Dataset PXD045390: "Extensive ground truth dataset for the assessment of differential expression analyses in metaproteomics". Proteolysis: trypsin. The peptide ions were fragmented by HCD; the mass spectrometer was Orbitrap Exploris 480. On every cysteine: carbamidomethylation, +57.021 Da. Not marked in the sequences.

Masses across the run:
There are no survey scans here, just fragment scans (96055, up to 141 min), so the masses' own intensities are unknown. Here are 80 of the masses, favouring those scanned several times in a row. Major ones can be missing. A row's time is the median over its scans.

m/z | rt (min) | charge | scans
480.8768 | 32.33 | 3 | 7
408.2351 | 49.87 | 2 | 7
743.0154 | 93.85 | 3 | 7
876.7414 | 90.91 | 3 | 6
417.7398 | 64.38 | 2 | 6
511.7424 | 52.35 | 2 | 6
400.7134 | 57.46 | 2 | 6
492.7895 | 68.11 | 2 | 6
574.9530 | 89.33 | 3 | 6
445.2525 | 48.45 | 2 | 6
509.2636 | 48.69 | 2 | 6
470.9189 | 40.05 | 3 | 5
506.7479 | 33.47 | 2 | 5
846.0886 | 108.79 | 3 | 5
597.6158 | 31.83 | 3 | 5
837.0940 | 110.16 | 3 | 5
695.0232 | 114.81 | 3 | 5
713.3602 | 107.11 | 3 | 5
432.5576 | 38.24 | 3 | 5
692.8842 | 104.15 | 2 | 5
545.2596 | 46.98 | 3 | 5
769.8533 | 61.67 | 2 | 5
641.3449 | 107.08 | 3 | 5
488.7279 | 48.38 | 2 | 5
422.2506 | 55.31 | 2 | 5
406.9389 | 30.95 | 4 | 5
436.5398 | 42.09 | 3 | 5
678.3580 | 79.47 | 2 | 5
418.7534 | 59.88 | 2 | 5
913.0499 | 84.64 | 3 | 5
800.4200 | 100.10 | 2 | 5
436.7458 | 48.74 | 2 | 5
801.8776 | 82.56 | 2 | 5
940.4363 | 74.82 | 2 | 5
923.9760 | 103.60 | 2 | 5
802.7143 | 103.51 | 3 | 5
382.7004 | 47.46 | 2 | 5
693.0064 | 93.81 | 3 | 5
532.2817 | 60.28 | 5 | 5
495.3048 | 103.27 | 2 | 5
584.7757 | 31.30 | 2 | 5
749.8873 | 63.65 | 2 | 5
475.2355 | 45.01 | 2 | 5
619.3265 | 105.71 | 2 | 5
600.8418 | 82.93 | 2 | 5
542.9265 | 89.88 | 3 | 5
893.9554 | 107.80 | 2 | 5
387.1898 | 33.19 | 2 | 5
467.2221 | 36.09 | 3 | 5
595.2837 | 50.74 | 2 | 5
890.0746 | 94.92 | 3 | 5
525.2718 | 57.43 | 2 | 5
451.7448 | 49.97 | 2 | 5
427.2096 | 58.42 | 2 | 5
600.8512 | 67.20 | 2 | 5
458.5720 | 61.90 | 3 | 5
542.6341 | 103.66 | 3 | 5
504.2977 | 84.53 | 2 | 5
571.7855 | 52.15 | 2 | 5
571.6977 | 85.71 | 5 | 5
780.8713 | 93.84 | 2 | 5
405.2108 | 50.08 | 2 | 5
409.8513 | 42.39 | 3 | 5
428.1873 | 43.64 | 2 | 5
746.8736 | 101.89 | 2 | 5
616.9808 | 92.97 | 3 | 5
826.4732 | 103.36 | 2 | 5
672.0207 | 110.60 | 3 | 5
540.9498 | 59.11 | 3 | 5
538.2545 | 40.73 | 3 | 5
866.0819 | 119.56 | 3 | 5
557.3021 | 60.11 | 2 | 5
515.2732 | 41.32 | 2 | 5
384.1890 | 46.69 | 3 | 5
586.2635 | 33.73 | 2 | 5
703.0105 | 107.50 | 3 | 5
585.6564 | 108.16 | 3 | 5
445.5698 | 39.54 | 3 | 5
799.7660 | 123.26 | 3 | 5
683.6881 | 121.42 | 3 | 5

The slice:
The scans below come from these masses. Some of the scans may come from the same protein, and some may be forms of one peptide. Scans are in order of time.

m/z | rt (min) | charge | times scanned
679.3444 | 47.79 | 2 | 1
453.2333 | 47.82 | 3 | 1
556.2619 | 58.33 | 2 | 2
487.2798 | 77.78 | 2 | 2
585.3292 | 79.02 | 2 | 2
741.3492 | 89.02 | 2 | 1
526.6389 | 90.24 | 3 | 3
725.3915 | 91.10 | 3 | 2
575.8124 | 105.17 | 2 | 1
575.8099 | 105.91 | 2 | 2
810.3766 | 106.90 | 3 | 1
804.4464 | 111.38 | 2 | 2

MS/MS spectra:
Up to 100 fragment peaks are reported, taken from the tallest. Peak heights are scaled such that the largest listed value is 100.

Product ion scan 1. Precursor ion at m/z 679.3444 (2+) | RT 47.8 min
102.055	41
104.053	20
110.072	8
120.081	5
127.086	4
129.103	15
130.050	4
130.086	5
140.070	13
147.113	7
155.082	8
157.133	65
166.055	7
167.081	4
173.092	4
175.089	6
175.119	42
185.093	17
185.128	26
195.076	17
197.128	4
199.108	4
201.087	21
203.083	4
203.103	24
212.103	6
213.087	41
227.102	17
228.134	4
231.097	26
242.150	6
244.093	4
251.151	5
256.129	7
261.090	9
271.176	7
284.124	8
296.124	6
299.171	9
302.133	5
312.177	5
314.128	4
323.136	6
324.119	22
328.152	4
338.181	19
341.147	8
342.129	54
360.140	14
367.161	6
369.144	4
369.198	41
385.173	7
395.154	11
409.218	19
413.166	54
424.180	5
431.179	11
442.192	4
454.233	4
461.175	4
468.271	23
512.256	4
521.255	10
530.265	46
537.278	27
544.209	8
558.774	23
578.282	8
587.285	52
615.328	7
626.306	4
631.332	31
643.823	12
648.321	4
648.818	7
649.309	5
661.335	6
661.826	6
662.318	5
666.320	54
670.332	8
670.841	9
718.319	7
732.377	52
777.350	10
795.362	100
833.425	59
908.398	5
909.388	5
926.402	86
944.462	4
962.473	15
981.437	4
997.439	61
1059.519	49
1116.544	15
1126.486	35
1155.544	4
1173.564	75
Assignment: ALGGPETTYVGHR (prob. 0.99)
Protein: Lipid-A-disaccharide synthase (lpxB, Q1MH42, Rhizobium johnstonii)
Assigned peaks: y11 (1173.564) | a2 (157.133) | y7 (833.425) | y11²⁺ (587.285) | y6 (732.377) | y9 (1059.519) | y9²⁺ (530.265) | y1 (175.119) | Imm-E (102.055) | y3 (369.198) | y5 (631.332) | b2 (185.128) | y4 (468.271) | y10²⁺ (558.774) | y8 (962.473) | y10 (1116.544) | y12²⁺ (643.823) | y9-H2O²⁺ (521.255) | b4 (299.171) | Imm-H (110.072) | int GGPE (341.147) | int GPE (284.124) | y11-H2O²⁺ (578.282) | int GPET (385.173) | a4 (271.176) | int GGP (212.103) | b3 (242.150) | y2 (312.177) | int LGG (228.134) | y8-H2O (944.462) | y11-H2O (1155.544) | int PET (328.152)
Probably mixed in: ETEAMEEQAYR [z=2] - b2 (231.097) | y2 (338.181) | b3 (360.140) | y3 (409.218) | b4 (431.179) | y4 (537.278) | y5 (666.320) | y6 (795.362) | y7 (926.402) | y8 (997.439) | y9 (1126.486)

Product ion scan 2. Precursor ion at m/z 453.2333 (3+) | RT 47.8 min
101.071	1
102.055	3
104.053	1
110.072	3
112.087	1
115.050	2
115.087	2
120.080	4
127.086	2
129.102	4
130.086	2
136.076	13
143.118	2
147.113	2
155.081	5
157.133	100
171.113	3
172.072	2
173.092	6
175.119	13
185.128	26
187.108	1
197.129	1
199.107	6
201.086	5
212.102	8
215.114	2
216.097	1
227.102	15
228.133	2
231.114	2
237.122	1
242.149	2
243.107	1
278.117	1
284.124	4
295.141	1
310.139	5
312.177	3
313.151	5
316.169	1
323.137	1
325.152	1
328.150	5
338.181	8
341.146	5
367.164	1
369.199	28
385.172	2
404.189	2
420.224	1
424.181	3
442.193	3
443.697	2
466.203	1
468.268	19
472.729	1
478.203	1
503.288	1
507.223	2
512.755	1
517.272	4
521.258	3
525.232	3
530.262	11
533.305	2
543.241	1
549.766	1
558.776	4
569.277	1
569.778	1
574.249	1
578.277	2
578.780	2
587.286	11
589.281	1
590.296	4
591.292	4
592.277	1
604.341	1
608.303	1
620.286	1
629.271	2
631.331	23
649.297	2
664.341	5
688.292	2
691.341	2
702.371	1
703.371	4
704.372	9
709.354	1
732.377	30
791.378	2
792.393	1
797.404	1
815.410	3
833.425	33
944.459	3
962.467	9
The same neutral mass as scan 1, in a different charge state and at about the same time. The peaks in common include scan 1's y4, y5, y6, y7, y8, y9²⁺, y10²⁺ and y11²⁺.
Assignment: ALGGPETTYVGHR (prob. 0.99)
Protein: Lipid-A-disaccharide synthase (lpxB, Q1MH42, Rhizobium johnstonii)
Assigned peaks: a2 (157.133) | y7 (833.425) | y6 (732.377) | y3 (369.199) | b2 (185.128) | y5 (631.331) | y4 (468.268) | int PE (227.102) | Imm-Y (136.076) | y1 (175.119) | y11²⁺ (587.286) | y9²⁺ (530.262) | y8 (962.467) | int GGP (212.102) | int PE-CO (199.107) | int GGPE (341.146) | int PET (328.150) | int PET-H2O (310.139) | int GP (155.081) | y10²⁺ (558.776) | int GPE (284.124) | y9-H2O²⁺ (521.258) | y8-H2O (944.459) | Imm-E (102.055) | int LG (171.113) | Imm-H (110.072) | y7-H2O (815.410) | y2 (312.177) | int LG-CO (143.118) | b3 (242.149) | y11-H2O²⁺ iso1 (578.780) | y11-H2O²⁺ (578.277) | int GPET (385.172) | int LGG (228.133) | int GP-CO (127.086) | y8-H2O²⁺ (472.729) | b7-H2O (608.303) | b8-H2O (709.354) | y5²⁺ (316.169) | Imm-R-NH3 (112.087) | y10-H2O²⁺ (549.766)
Probably mixed in: GGGAFLNDR [z=2] - b2 (115.050) | b3 (172.072) | b4 (243.107) | y3 (404.189) | y4 (517.272) | y5 (664.341) | y7 (792.393)

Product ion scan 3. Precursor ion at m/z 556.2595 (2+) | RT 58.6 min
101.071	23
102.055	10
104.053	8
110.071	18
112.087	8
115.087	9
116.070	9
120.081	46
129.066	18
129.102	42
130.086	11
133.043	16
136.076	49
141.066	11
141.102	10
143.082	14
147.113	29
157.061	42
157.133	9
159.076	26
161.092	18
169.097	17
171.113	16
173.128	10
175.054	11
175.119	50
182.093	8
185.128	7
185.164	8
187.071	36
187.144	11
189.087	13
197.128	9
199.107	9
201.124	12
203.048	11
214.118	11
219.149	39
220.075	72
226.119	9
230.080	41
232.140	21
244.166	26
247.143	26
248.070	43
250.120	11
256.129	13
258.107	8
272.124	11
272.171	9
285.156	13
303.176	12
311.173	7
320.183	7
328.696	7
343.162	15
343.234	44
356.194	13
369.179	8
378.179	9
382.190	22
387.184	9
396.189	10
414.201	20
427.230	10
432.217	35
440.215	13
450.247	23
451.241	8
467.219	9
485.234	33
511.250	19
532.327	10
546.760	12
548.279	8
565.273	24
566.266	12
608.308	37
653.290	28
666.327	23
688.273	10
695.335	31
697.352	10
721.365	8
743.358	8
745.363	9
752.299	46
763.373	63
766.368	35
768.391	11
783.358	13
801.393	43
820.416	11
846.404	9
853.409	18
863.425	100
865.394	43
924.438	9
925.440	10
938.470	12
Assignment: INGFTM[Oxidation]EAGR (prob. 0.30) / AAAAADYTNDK as its M+1 isotope (prob. 0.05)
Protein: Uncharacterized protein (DW780_09800, A0A3E5HFD5, Bacteroides thetaiotaomicron), if the peptide is right
Assigned peaks, assuming the first: y7-CH4SO (763.373) | y1 (175.119) | Imm-F (120.081) | y2 (232.140) | b3 (285.156) | y3 (303.176) | Imm-E (102.055) | Imm-R-NH3 (112.087) | Imm-M (104.053)

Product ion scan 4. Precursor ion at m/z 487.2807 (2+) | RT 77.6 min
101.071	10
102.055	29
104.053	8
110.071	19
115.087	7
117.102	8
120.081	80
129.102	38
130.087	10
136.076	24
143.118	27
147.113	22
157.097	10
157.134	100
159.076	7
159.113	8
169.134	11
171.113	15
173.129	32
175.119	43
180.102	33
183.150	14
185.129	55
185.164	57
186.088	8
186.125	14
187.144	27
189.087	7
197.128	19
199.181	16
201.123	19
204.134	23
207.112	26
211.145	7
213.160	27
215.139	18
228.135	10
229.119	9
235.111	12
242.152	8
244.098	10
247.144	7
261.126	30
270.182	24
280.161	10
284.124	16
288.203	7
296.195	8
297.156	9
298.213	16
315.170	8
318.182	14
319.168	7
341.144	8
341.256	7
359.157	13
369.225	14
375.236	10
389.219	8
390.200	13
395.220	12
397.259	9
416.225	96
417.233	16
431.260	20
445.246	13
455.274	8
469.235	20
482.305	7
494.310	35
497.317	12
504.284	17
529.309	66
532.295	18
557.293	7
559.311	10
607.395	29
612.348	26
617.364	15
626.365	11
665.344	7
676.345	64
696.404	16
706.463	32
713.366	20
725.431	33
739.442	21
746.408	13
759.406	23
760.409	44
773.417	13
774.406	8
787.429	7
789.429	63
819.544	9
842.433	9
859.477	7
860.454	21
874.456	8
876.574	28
Assignment: AILM[Oxidation]LPGSR (prob. 0.75)
Protein: Lipid-A-disaccharide synthase (lpxB, Q1MH42, Rhizobium johnstonii), if the peptide is right
Assigned peaks: a2 (157.134) | y4 (416.225) | y5 (529.309) | y6 (676.345) | y7 (789.429) | b2 (185.129) | y1 (175.119) | y7-CH4SO (725.431) | y6-CH4SO (612.348) | b3 (298.213) | b4 (445.246) | y7²⁺ (395.220) | Imm-M (104.053) | y3 (319.168)
Probably mixed in: RVAGLESELESLR [z=3] - y2 (288.203) | y3 (375.236) | b5 (497.317) | y5 (617.364) | b6 (626.365) | y6 (746.408) | b8 (842.433)

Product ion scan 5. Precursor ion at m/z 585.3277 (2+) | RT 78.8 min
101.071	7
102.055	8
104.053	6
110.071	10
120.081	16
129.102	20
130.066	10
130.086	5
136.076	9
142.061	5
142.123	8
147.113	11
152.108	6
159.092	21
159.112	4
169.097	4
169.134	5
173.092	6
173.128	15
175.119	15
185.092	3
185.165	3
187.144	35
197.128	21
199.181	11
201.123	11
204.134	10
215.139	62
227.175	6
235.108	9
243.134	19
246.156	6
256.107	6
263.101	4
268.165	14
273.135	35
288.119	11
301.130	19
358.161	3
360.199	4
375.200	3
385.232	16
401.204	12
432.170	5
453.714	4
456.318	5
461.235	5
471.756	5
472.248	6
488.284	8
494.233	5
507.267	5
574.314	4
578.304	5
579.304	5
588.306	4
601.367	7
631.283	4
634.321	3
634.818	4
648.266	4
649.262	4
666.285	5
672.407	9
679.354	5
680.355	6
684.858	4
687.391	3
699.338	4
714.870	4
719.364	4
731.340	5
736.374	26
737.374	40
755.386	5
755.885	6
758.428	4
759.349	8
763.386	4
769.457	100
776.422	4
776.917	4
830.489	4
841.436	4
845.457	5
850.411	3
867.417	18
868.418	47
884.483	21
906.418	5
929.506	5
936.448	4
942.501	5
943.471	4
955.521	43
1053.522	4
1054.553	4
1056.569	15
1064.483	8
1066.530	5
Assignment: LTADPALLEAR (prob. 0.99)
Protein: Lipid-A-disaccharide synthase (lpxB, Q1MH42, Rhizobium johnstonii)
Assigned peaks: y7 (769.457) | b2 (215.139) | y9 (955.521) | a2 (187.144) | y8 (884.483) | b2-H2O (197.128) | y7²⁺ (385.232) | y10 (1056.569) | y1 (175.119) | b3-H2O (268.165) | b4 (401.204) | int TAD (288.119) | y6 (672.407) | y4 (488.284) | Imm-E (102.055) | y5 (601.367) | y2 (246.156) | y3 (375.200)
Probably mixed in: NWMGTAFGGAR [z=2] - b2 (301.130) | y4 (360.199) | b3 (432.170) | y5 (507.267) | y6 (578.304) | y7 (679.354) | y8 (736.374) | y9 (867.417)

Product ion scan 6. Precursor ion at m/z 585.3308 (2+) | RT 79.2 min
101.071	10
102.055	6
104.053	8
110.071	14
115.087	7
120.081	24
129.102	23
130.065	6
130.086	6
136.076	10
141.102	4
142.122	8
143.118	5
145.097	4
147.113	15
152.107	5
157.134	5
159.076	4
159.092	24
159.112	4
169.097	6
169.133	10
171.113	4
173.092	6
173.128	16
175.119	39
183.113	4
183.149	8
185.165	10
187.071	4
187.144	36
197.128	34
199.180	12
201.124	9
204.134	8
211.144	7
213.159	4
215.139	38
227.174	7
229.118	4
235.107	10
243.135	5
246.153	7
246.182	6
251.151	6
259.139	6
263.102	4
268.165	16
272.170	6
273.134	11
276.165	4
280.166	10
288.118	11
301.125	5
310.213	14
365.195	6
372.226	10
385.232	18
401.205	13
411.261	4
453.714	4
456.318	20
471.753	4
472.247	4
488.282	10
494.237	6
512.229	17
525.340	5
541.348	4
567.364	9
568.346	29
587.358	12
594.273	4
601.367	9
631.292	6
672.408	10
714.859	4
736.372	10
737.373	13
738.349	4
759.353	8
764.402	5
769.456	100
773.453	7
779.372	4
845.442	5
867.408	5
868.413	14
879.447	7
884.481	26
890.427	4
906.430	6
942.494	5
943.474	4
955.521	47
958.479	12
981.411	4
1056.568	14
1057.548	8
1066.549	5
Same precursor as scan 5 and at about the same time. Shared peaks include scan 5's y4, y5, y6, y7, y7²⁺, y8, y9 and y10.
Assignment: LTADPALLEAR (prob. 0.99)
Protein: Lipid-A-disaccharide synthase (lpxB, Q1MH42, Rhizobium johnstonii)
Assigned peaks: y7 (769.456) | y9 (955.521) | y1 (175.119) | b2 (215.139) | a2 (187.144) | b2-H2O (197.128) | y8 (884.481) | y7²⁺ (385.232) | b3-H2O (268.165) | y10 (1056.568) | b4 (401.205) | int TAD (288.118) | y4 (488.282) | y6 (672.408) | y5 (601.367) | y2 (246.153) | Imm-E (102.055)
Probably mixed in: LHNM[Oxidation]PEDQWMPIVK [z=3] - y1 (147.113) | y2 (246.182) | b2 (251.151) | b3 (365.195) | y4 (456.318) | b4 (512.229) | y5 (587.358) | b8 (981.411)

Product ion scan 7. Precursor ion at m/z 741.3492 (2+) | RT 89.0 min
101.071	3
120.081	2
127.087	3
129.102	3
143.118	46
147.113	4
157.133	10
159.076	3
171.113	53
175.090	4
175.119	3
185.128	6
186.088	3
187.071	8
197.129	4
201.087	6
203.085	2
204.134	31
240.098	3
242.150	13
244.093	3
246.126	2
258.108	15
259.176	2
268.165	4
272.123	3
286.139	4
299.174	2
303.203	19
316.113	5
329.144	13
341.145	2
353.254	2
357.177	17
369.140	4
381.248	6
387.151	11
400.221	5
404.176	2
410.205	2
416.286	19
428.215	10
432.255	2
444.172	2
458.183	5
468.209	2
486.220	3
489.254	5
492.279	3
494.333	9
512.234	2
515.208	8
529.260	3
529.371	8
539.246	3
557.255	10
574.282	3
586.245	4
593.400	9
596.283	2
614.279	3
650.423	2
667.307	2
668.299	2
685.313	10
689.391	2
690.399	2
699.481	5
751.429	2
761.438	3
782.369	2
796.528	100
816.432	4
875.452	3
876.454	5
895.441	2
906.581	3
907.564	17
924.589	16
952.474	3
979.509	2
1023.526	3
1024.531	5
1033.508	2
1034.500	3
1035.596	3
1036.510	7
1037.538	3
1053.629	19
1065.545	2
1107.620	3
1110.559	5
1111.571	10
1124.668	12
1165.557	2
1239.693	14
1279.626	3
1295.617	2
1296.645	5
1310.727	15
Assignment: AMNEGYDLVWQR (prob. 0.50)
Protein: Lipid-A-disaccharide synthase (lpxB, Q1MH42, Rhizobium johnstonii), if the peptide is right
Assigned peaks: y8 (1036.510) | y3 (489.254) | y6 (816.432) | a2 (175.090) | Imm-Q (101.071) | y10 (1279.626) | y9-H2O²⁺ (574.282) | y1 (175.119) | y9 (1165.557) | b2 (203.085) | y7 (979.509)
Probably mixed in: AIGQSFDASGLGSLR [z=2] - b2 (185.128) | b3 (242.150) | y4 (432.255) | y7 (689.391) | y9 (875.452)

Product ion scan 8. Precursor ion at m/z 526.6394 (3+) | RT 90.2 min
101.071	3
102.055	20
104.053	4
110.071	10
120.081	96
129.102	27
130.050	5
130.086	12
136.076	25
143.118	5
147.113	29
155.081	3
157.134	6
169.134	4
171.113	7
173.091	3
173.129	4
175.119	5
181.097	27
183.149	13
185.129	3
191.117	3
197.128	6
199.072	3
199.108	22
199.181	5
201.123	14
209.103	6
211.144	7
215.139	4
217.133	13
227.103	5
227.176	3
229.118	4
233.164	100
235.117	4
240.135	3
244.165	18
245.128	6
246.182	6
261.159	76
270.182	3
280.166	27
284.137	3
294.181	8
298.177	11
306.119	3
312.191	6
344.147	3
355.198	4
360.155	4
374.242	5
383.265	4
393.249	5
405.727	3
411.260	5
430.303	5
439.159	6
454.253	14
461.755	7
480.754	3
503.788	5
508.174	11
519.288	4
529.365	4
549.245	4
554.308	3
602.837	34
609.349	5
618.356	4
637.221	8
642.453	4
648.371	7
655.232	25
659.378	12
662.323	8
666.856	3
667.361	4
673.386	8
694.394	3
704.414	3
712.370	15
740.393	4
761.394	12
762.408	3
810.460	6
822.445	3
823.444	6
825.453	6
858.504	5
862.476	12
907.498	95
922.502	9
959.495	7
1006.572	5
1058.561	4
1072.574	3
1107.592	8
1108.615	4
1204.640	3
Assignment: FLLPTVPHNEALVK (prob. 0.99)
Protein: Lipid-A-disaccharide synthase (lpxB, Q1MH42, Rhizobium johnstonii)
Assigned peaks: a2 (233.164) | Imm-F (120.081) | y8 (907.498) | b2 (261.159) | y11²⁺ (602.837) | y1 (147.113) | int PT-H2O (181.097) | y1-H2O (129.102) | int PTV-H2O (280.166) | int PT (199.108) | Imm-E (102.055) | y8²⁺ (454.253) | int TV (201.123) | int LP-CO (183.149) | y1-NH3 (130.086) | y12²⁺ (659.378) | int PTV (298.177) | Imm-H (110.071) | int PHNEAL (662.323) | y6 (673.386) | int LP (211.144) | int PT-CO (171.113) | y7 (810.460) | int AL-CO (157.134) | int LPT (312.191) | int VP (197.128) | y2 (246.182) | y9 (1006.572) | int LL-CO (199.181) | y9²⁺ (503.788) | b3 (374.242) | int LPTV (411.260) | y4 (430.303) | int VP-CO (169.134) | int PHNEA (549.245) | int PH (235.117) | int TV-CO (173.129) | y7²⁺ (405.727) | int AL (185.129) | int LL (227.176) | y10²⁺ (554.308)
Probably mixed in: HADDSEPLSM[Oxidation]LAFK [z=3] - b2 (209.103) | y2 (294.181) | b4 (439.159) | b6 (655.232) | y6 (712.370) | y7 (825.453) | y8 (922.502)

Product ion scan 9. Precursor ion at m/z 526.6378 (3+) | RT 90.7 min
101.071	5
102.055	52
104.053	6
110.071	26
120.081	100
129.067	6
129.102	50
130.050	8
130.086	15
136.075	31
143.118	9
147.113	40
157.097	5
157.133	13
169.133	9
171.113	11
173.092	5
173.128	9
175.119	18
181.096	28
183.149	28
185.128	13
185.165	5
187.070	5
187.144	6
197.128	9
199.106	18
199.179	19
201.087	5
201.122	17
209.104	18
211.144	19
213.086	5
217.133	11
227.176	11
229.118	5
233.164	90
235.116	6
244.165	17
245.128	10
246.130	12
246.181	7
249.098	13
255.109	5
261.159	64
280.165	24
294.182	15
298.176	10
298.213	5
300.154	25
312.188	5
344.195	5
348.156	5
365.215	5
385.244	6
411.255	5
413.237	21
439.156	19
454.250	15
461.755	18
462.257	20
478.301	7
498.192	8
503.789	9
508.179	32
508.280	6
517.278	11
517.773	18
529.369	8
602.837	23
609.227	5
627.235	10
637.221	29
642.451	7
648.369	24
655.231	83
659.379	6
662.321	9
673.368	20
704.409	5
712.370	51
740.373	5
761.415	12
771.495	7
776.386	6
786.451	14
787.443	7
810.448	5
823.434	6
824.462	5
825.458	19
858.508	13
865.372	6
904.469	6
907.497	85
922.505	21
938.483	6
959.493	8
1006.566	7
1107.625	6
Same precursor as scan 8 and at about the same time. Shared peaks include scan 8's y2, y7, y8, y8²⁺, y9, y9²⁺, y11²⁺ and y12²⁺.
Assignment: FLLPTVPHNEALVK (prob. 0.99)
Protein: Lipid-A-disaccharide synthase (lpxB, Q1MH42, Rhizobium johnstonii)
Assigned peaks: Imm-F (120.081) | a2 (233.164) | y8 (907.497) | b2 (261.159) | Imm-E (102.055) | y1-H2O (129.102) | y1 (147.113) | Imm-H (110.071) | int PTV-H2O (280.165) | y11²⁺ (602.837) | int EALV (413.237) | y8²⁺ (454.250) | y1-NH3 (130.086) | int PTV (298.176) | y9²⁺ (503.789) | int PHNEAL (662.321) | y2 (246.181) | y9 (1006.566) | y12²⁺ (659.379) | y7 (810.448)
Probably mixed in: HADDSEPLSM[Oxidation]LAFK [z=3] - b2 (209.104) | y2 (294.182) | y3 (365.215) | b4 (439.156) | y4 (478.301) | b6 (655.231) | y6 (712.370) | y7 (825.458) | b8 (865.372) | y8 (922.505)

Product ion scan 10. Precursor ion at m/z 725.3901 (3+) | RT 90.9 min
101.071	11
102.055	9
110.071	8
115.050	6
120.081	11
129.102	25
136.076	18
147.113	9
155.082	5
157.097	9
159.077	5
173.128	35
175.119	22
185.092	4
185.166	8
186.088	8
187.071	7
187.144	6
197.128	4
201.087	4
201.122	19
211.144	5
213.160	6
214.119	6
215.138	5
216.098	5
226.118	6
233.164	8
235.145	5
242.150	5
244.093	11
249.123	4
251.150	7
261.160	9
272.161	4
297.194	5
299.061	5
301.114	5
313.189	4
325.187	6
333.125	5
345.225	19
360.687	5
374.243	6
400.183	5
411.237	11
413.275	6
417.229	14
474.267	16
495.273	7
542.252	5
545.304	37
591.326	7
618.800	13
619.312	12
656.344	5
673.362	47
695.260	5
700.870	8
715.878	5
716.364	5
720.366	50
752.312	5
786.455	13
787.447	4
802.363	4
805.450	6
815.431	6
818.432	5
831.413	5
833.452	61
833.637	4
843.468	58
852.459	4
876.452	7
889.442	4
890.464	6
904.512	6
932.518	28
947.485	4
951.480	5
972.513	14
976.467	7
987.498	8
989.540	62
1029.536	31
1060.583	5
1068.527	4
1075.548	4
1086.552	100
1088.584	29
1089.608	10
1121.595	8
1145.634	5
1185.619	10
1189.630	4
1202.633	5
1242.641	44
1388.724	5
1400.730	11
Assignment: IHSGPVELVGVGGEGLQAEGLR (prob. 0.99)
Protein: Lipid-A-disaccharide synthase (lpxB, Q1MH42, Rhizobium johnstonii)
Assigned peaks: y11 (1086.552) | b10 (989.540) | b8 (833.452) | y8 (843.468) | b7 (720.366) | y6 (673.362) | y13 (1242.641) | y5 (545.304) | y10 (1029.536) | b9 (932.518) | int VG-CO (129.102) | y1 (175.119) | y3 (345.225) | y4 (474.267) | b8²⁺ (417.229) | y9 (972.513) | int GGE (244.093) | Imm-Q (101.071) | y12 (1185.619) | int VG (157.097) | Imm-E (102.055) | Imm-H (110.071) | int LV-CO (185.166) | int GE (187.071) | b6 (591.326) | b10²⁺ (495.273) | b2 (251.150) | b17²⁺ (815.431) | int LV (213.160) | a8 (805.450) | int GG (115.050) | int GVG (214.119) | int LQ (242.150) | int GGEG (301.114) | b12 (1145.634) | b7²⁺ (360.687) | b15 (1388.724) | int GP (155.082) | int GE-CO (159.077) | int PV (197.128) | int AE (201.087) | int LQA (313.189)

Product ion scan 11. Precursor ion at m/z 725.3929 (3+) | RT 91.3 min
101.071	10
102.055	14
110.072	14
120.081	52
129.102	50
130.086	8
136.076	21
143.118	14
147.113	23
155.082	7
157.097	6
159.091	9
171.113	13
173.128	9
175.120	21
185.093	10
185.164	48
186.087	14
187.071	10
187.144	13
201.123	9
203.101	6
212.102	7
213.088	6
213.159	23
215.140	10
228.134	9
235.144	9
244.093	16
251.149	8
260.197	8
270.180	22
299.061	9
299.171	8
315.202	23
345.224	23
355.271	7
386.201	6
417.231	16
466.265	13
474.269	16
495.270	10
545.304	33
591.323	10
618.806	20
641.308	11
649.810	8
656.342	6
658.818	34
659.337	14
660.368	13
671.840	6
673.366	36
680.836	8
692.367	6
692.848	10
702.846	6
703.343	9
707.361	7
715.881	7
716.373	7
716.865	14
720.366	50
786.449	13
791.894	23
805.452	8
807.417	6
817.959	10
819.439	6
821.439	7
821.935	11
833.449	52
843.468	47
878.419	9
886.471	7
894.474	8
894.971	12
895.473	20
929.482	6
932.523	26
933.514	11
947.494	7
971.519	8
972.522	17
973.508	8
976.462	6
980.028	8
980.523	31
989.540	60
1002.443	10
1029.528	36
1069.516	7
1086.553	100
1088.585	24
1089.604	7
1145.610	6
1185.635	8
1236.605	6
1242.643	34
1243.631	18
The same precursor as scan 10 and at about the same time. Recurring here: that scan's y5, y6, y8, y9, y10, y11, y12 and y13.
Assignment: IHSGPVELVGVGGEGLQAEGLR (prob. 0.99)
Protein: Lipid-A-disaccharide synthase (lpxB, Q1MH42, Rhizobium johnstonii)
Assigned peaks: y11 (1086.553) | b10 (989.540) | b8 (833.449) | b7 (720.366) | int VG-CO (129.102) | int LV-CO (185.164) | y8 (843.468) | y10 (1029.528) | y6 (673.366) | y13 (1242.643) | y5 (545.304) | b9 (932.523) | y3 (345.224) | int LV (213.159) | int LVG (270.180) | y1 (175.120) | y9 (972.522) | y4 (474.269) | int GGE (244.093) | b8²⁺ (417.231) | Imm-H (110.072) | Imm-E (102.055) | int GL-CO (143.118) | int GL (171.113) | y7 (786.449) | b10²⁺ (495.270) | int GE (187.071) | b6 (591.323) | Imm-Q (101.071) | y12 (1185.635) | b2 (251.149) | a8 (805.452) | b10-H2O (971.519) | int GLQ (299.171) | y11-NH3 (1069.516) | int GP (155.082) | int VG (157.097) | y6-NH3 (656.342) | b12 (1145.610)

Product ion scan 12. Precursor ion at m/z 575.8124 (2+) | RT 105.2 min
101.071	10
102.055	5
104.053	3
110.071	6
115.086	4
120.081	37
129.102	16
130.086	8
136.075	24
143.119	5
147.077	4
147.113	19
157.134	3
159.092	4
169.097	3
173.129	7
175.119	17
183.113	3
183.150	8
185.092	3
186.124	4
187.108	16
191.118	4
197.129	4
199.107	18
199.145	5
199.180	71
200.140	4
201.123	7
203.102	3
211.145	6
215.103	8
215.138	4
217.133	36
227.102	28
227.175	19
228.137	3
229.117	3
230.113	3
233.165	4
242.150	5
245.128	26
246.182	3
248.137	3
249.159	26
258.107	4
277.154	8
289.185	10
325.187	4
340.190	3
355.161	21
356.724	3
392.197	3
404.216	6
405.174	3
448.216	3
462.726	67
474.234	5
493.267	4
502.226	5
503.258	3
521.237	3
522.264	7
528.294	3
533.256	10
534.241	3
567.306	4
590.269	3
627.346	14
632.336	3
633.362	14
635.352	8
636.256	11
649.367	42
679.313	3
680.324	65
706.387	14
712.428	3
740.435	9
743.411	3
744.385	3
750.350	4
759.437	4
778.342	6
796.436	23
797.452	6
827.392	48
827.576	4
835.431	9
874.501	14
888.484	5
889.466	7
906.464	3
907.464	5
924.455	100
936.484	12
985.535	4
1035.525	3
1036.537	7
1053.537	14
Assignment: LLPFFEDAAK (prob. 0.99)
Protein: Lipid-A-disaccharide synthase (lpxB, Q1MH42, Rhizobium johnstonii)
Assigned peaks: a2 (199.180) | y8²⁺ (462.726) | y6 (680.324) | y7 (827.392) | Imm-F (120.081) | int PF-CO (217.133) | int PF (245.128) | y1 (147.113) | b2 (227.175) | y1-H2O (129.102) | y5 (533.256) | y3 (289.185) | int LP-CO (183.150) | y1-NH3 (130.086) | y2-NH3 (201.123) | int LP (211.145) | y4 (404.216) | Imm-E (102.055) | int DAA (258.107) | y2-H2O (200.140) | int PFFE (521.237) | int PFF (392.197)
Probably mixed in: DVTEALEAFR [z=2] - y1 (175.119) | b2 (215.103) | y4 (522.264) | y5 (635.352) | y6 (706.387) | y7 (835.431)

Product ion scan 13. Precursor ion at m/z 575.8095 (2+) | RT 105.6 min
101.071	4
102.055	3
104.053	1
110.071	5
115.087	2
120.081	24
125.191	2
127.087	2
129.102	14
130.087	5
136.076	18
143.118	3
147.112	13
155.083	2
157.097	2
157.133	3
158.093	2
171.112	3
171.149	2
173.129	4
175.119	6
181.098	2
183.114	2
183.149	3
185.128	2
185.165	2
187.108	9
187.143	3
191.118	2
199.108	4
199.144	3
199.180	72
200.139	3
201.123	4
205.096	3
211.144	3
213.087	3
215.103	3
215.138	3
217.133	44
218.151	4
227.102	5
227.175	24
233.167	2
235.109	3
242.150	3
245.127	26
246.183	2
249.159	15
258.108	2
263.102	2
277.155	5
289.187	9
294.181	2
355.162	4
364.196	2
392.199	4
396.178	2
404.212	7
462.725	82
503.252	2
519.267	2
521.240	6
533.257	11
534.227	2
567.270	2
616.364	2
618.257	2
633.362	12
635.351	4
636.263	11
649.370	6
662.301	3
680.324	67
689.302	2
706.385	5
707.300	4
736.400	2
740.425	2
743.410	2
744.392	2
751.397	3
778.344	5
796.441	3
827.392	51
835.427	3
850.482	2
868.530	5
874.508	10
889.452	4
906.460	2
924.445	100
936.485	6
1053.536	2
The same precursor as scan 12 and at about the same time. Shared peaks include scan 12's b2, y1, y3, y4, y5, y6, y7 and y8²⁺.
Assignment: LLPFFEDAAK (prob. 0.99)
Protein: Lipid-A-disaccharide synthase (lpxB, Q1MH42, Rhizobium johnstonii)
Assigned peaks: y8 (924.445) | y8²⁺ (462.725) | a2 (199.180) | y6 (680.324) | y7 (827.392) | int PF-CO (217.133) | int PF (245.127) | Imm-F (120.081) | b2 (227.175) | y1-H2O (129.102) | y1 (147.112) | y5 (533.257) | int PFFED (636.263) | y3 (289.187) | y4 (404.212) | int PFFE (521.240) | y1-NH3 (130.087) | y2-NH3 (201.123) | int PFF (392.199) | int PFFEDA (707.300) | y2 (218.151) | int LP-CO (183.149) | y2-H2O (200.139) | Imm-E (102.055) | int LP (211.144) | int DAA (258.108) | y9²⁺ (519.267)

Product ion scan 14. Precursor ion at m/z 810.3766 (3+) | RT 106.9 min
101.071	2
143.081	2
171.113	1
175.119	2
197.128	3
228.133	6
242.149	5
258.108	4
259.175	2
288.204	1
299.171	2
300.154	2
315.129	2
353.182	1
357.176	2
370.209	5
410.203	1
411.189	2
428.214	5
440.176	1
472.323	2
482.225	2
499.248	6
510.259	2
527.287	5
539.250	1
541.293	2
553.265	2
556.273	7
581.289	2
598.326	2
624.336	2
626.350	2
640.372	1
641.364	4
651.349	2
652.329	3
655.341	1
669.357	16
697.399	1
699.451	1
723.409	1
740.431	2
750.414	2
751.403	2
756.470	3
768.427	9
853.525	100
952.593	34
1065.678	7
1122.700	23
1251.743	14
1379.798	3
Assignment: no peptide assigned

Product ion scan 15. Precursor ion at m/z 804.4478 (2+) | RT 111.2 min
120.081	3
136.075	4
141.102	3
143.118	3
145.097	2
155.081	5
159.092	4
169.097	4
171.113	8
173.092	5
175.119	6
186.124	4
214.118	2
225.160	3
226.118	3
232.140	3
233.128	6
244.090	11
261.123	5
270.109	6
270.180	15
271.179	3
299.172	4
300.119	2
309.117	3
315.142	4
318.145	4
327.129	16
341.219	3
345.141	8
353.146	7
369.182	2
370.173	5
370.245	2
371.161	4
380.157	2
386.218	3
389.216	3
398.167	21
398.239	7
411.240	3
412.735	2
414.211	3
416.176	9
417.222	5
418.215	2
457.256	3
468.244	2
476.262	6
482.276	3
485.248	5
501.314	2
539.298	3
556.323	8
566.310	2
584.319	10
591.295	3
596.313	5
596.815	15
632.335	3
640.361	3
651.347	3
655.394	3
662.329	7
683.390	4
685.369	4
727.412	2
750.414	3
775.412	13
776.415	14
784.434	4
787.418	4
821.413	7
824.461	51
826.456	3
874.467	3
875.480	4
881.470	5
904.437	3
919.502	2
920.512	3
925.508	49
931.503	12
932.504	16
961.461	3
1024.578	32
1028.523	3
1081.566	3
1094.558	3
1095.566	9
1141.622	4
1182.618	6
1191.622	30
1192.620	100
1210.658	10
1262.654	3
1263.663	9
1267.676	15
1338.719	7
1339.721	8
Assignment: GLVAGWVTPPEVAVGR (prob. 0.99)
Protein: Lipid-A-disaccharide synthase (lpxB, Q1MH42, Rhizobium johnstonii)
Assigned peaks: y8 (824.461) | y9 (925.508) | y10 (1024.578) | y12 (1267.676) | b3 (270.180) | b6 (584.319) | y11 (1210.658) | b2 (171.113) | a6 (556.323) | y13 iso1 (1339.721) | y13 (1338.719) | b5 (398.239) | y1 (175.119) | b7 (683.390) | Imm-W (159.092) | b8 (784.434) | int AGW (315.142) | a2 (143.118) | int VAGW (414.211) | y2 (232.140) | a7 (655.394) | b4 (341.219) | y7 (727.412) | a5 (370.245) | y8²⁺ (412.735) | b6-H2O (566.310) | y5 (501.314)
Probably mixed in: GDATAPYGVIADVMAR [z=2] - b3 (244.090) | b4 (345.141) | b5 (416.176) | y4 (476.262) | y5 (591.295) | y6 (662.329) | y7 (775.412) | y9 (931.503) | y10 (1094.558) | y11 (1191.622) | y12 (1262.654)

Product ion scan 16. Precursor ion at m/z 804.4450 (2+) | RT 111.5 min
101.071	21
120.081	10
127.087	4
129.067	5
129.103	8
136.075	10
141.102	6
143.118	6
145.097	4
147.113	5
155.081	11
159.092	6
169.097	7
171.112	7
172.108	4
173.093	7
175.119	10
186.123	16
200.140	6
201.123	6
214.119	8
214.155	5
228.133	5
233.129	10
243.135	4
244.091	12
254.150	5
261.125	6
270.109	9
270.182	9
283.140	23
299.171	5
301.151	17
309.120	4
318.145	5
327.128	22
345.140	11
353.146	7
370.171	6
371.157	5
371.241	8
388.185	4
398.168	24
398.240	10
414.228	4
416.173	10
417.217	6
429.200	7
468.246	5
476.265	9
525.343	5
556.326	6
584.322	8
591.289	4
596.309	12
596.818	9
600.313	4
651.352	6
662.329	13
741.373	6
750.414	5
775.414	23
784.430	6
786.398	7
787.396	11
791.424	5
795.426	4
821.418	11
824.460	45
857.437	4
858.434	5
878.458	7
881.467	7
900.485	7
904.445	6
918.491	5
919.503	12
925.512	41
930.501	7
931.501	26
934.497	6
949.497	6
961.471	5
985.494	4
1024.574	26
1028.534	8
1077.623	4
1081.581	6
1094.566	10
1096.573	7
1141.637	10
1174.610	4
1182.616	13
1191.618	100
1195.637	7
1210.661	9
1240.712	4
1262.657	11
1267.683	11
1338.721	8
Same precursor as scan 15 and at about the same time. The peaks in common include scan 15's b8, y1, y8, y9, y10, y11, y12 and y13.
Assignment: GLVAGWVTPPEVAVGR (prob. 0.99)
Protein: Lipid-A-disaccharide synthase (lpxB, Q1MH42, Rhizobium johnstonii)
Assigned peaks: y8 (824.460) | y9 (925.512) | y10 (1024.574) | y12 (1267.683) | y1 (175.119) | b5 (398.240) | y11 (1210.661) | b3 (270.182) | b6 (584.322) | y13 (1338.721) | b2 (171.112) | Imm-W (159.092) | b8 (784.430) | a2 (143.118) | a6 (556.326) | int VAG (228.133)
Probably mixed in: GDATAPYGVIADVMAR [z=2] - b3 (244.091) | b4 (345.140) | y4 (476.265) | y5 (591.289) | y6 (662.329) | y7 (775.414) | y9 (931.501) | y10 (1094.566) | y11 (1191.618) | y12 (1262.657)

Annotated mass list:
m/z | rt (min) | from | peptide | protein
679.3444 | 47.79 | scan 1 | ALGGPETTYVGHR | lpxB
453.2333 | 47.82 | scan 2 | ALGGPETTYVGHR | lpxB
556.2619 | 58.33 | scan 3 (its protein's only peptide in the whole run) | INGFTM[Oxidation]EAGR (only a guess) | Uncharacterized protein (A0A3E5HFD5), if the peptide is right (rests on one peptide)
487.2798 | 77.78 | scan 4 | AILM[Oxidation]LPGSR (uncertain) | lpxB, if the peptide is right
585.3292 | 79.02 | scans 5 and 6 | LTADPALLEAR | lpxB
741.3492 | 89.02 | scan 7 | AMNEGYDLVWQR (only a guess) | lpxB, if the peptide is right
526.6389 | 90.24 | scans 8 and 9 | FLLPTVPHNEALVK | lpxB
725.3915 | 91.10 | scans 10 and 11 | IHSGPVELVGVGGEGLQAEGLR | lpxB
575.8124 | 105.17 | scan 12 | LLPFFEDAAK | lpxB
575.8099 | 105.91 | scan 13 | LLPFFEDAAK | lpxB
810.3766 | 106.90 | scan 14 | no label | -
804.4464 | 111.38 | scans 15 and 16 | GLVAGWVTPPEVAVGR | lpxB

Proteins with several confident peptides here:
- Scans 1, 2, 5, 6, 8, 9, 10, 11, 12, 13, 15 and 16: 6 peptides of Lipid-A-disaccharide synthase (lpxB, Q1MH42, Rhizobium johnstonii). These scans cover residues 31-52, 158-181, 211-220 and 231-260 of its 392 residues. Scans 4 and 7 may belong here too.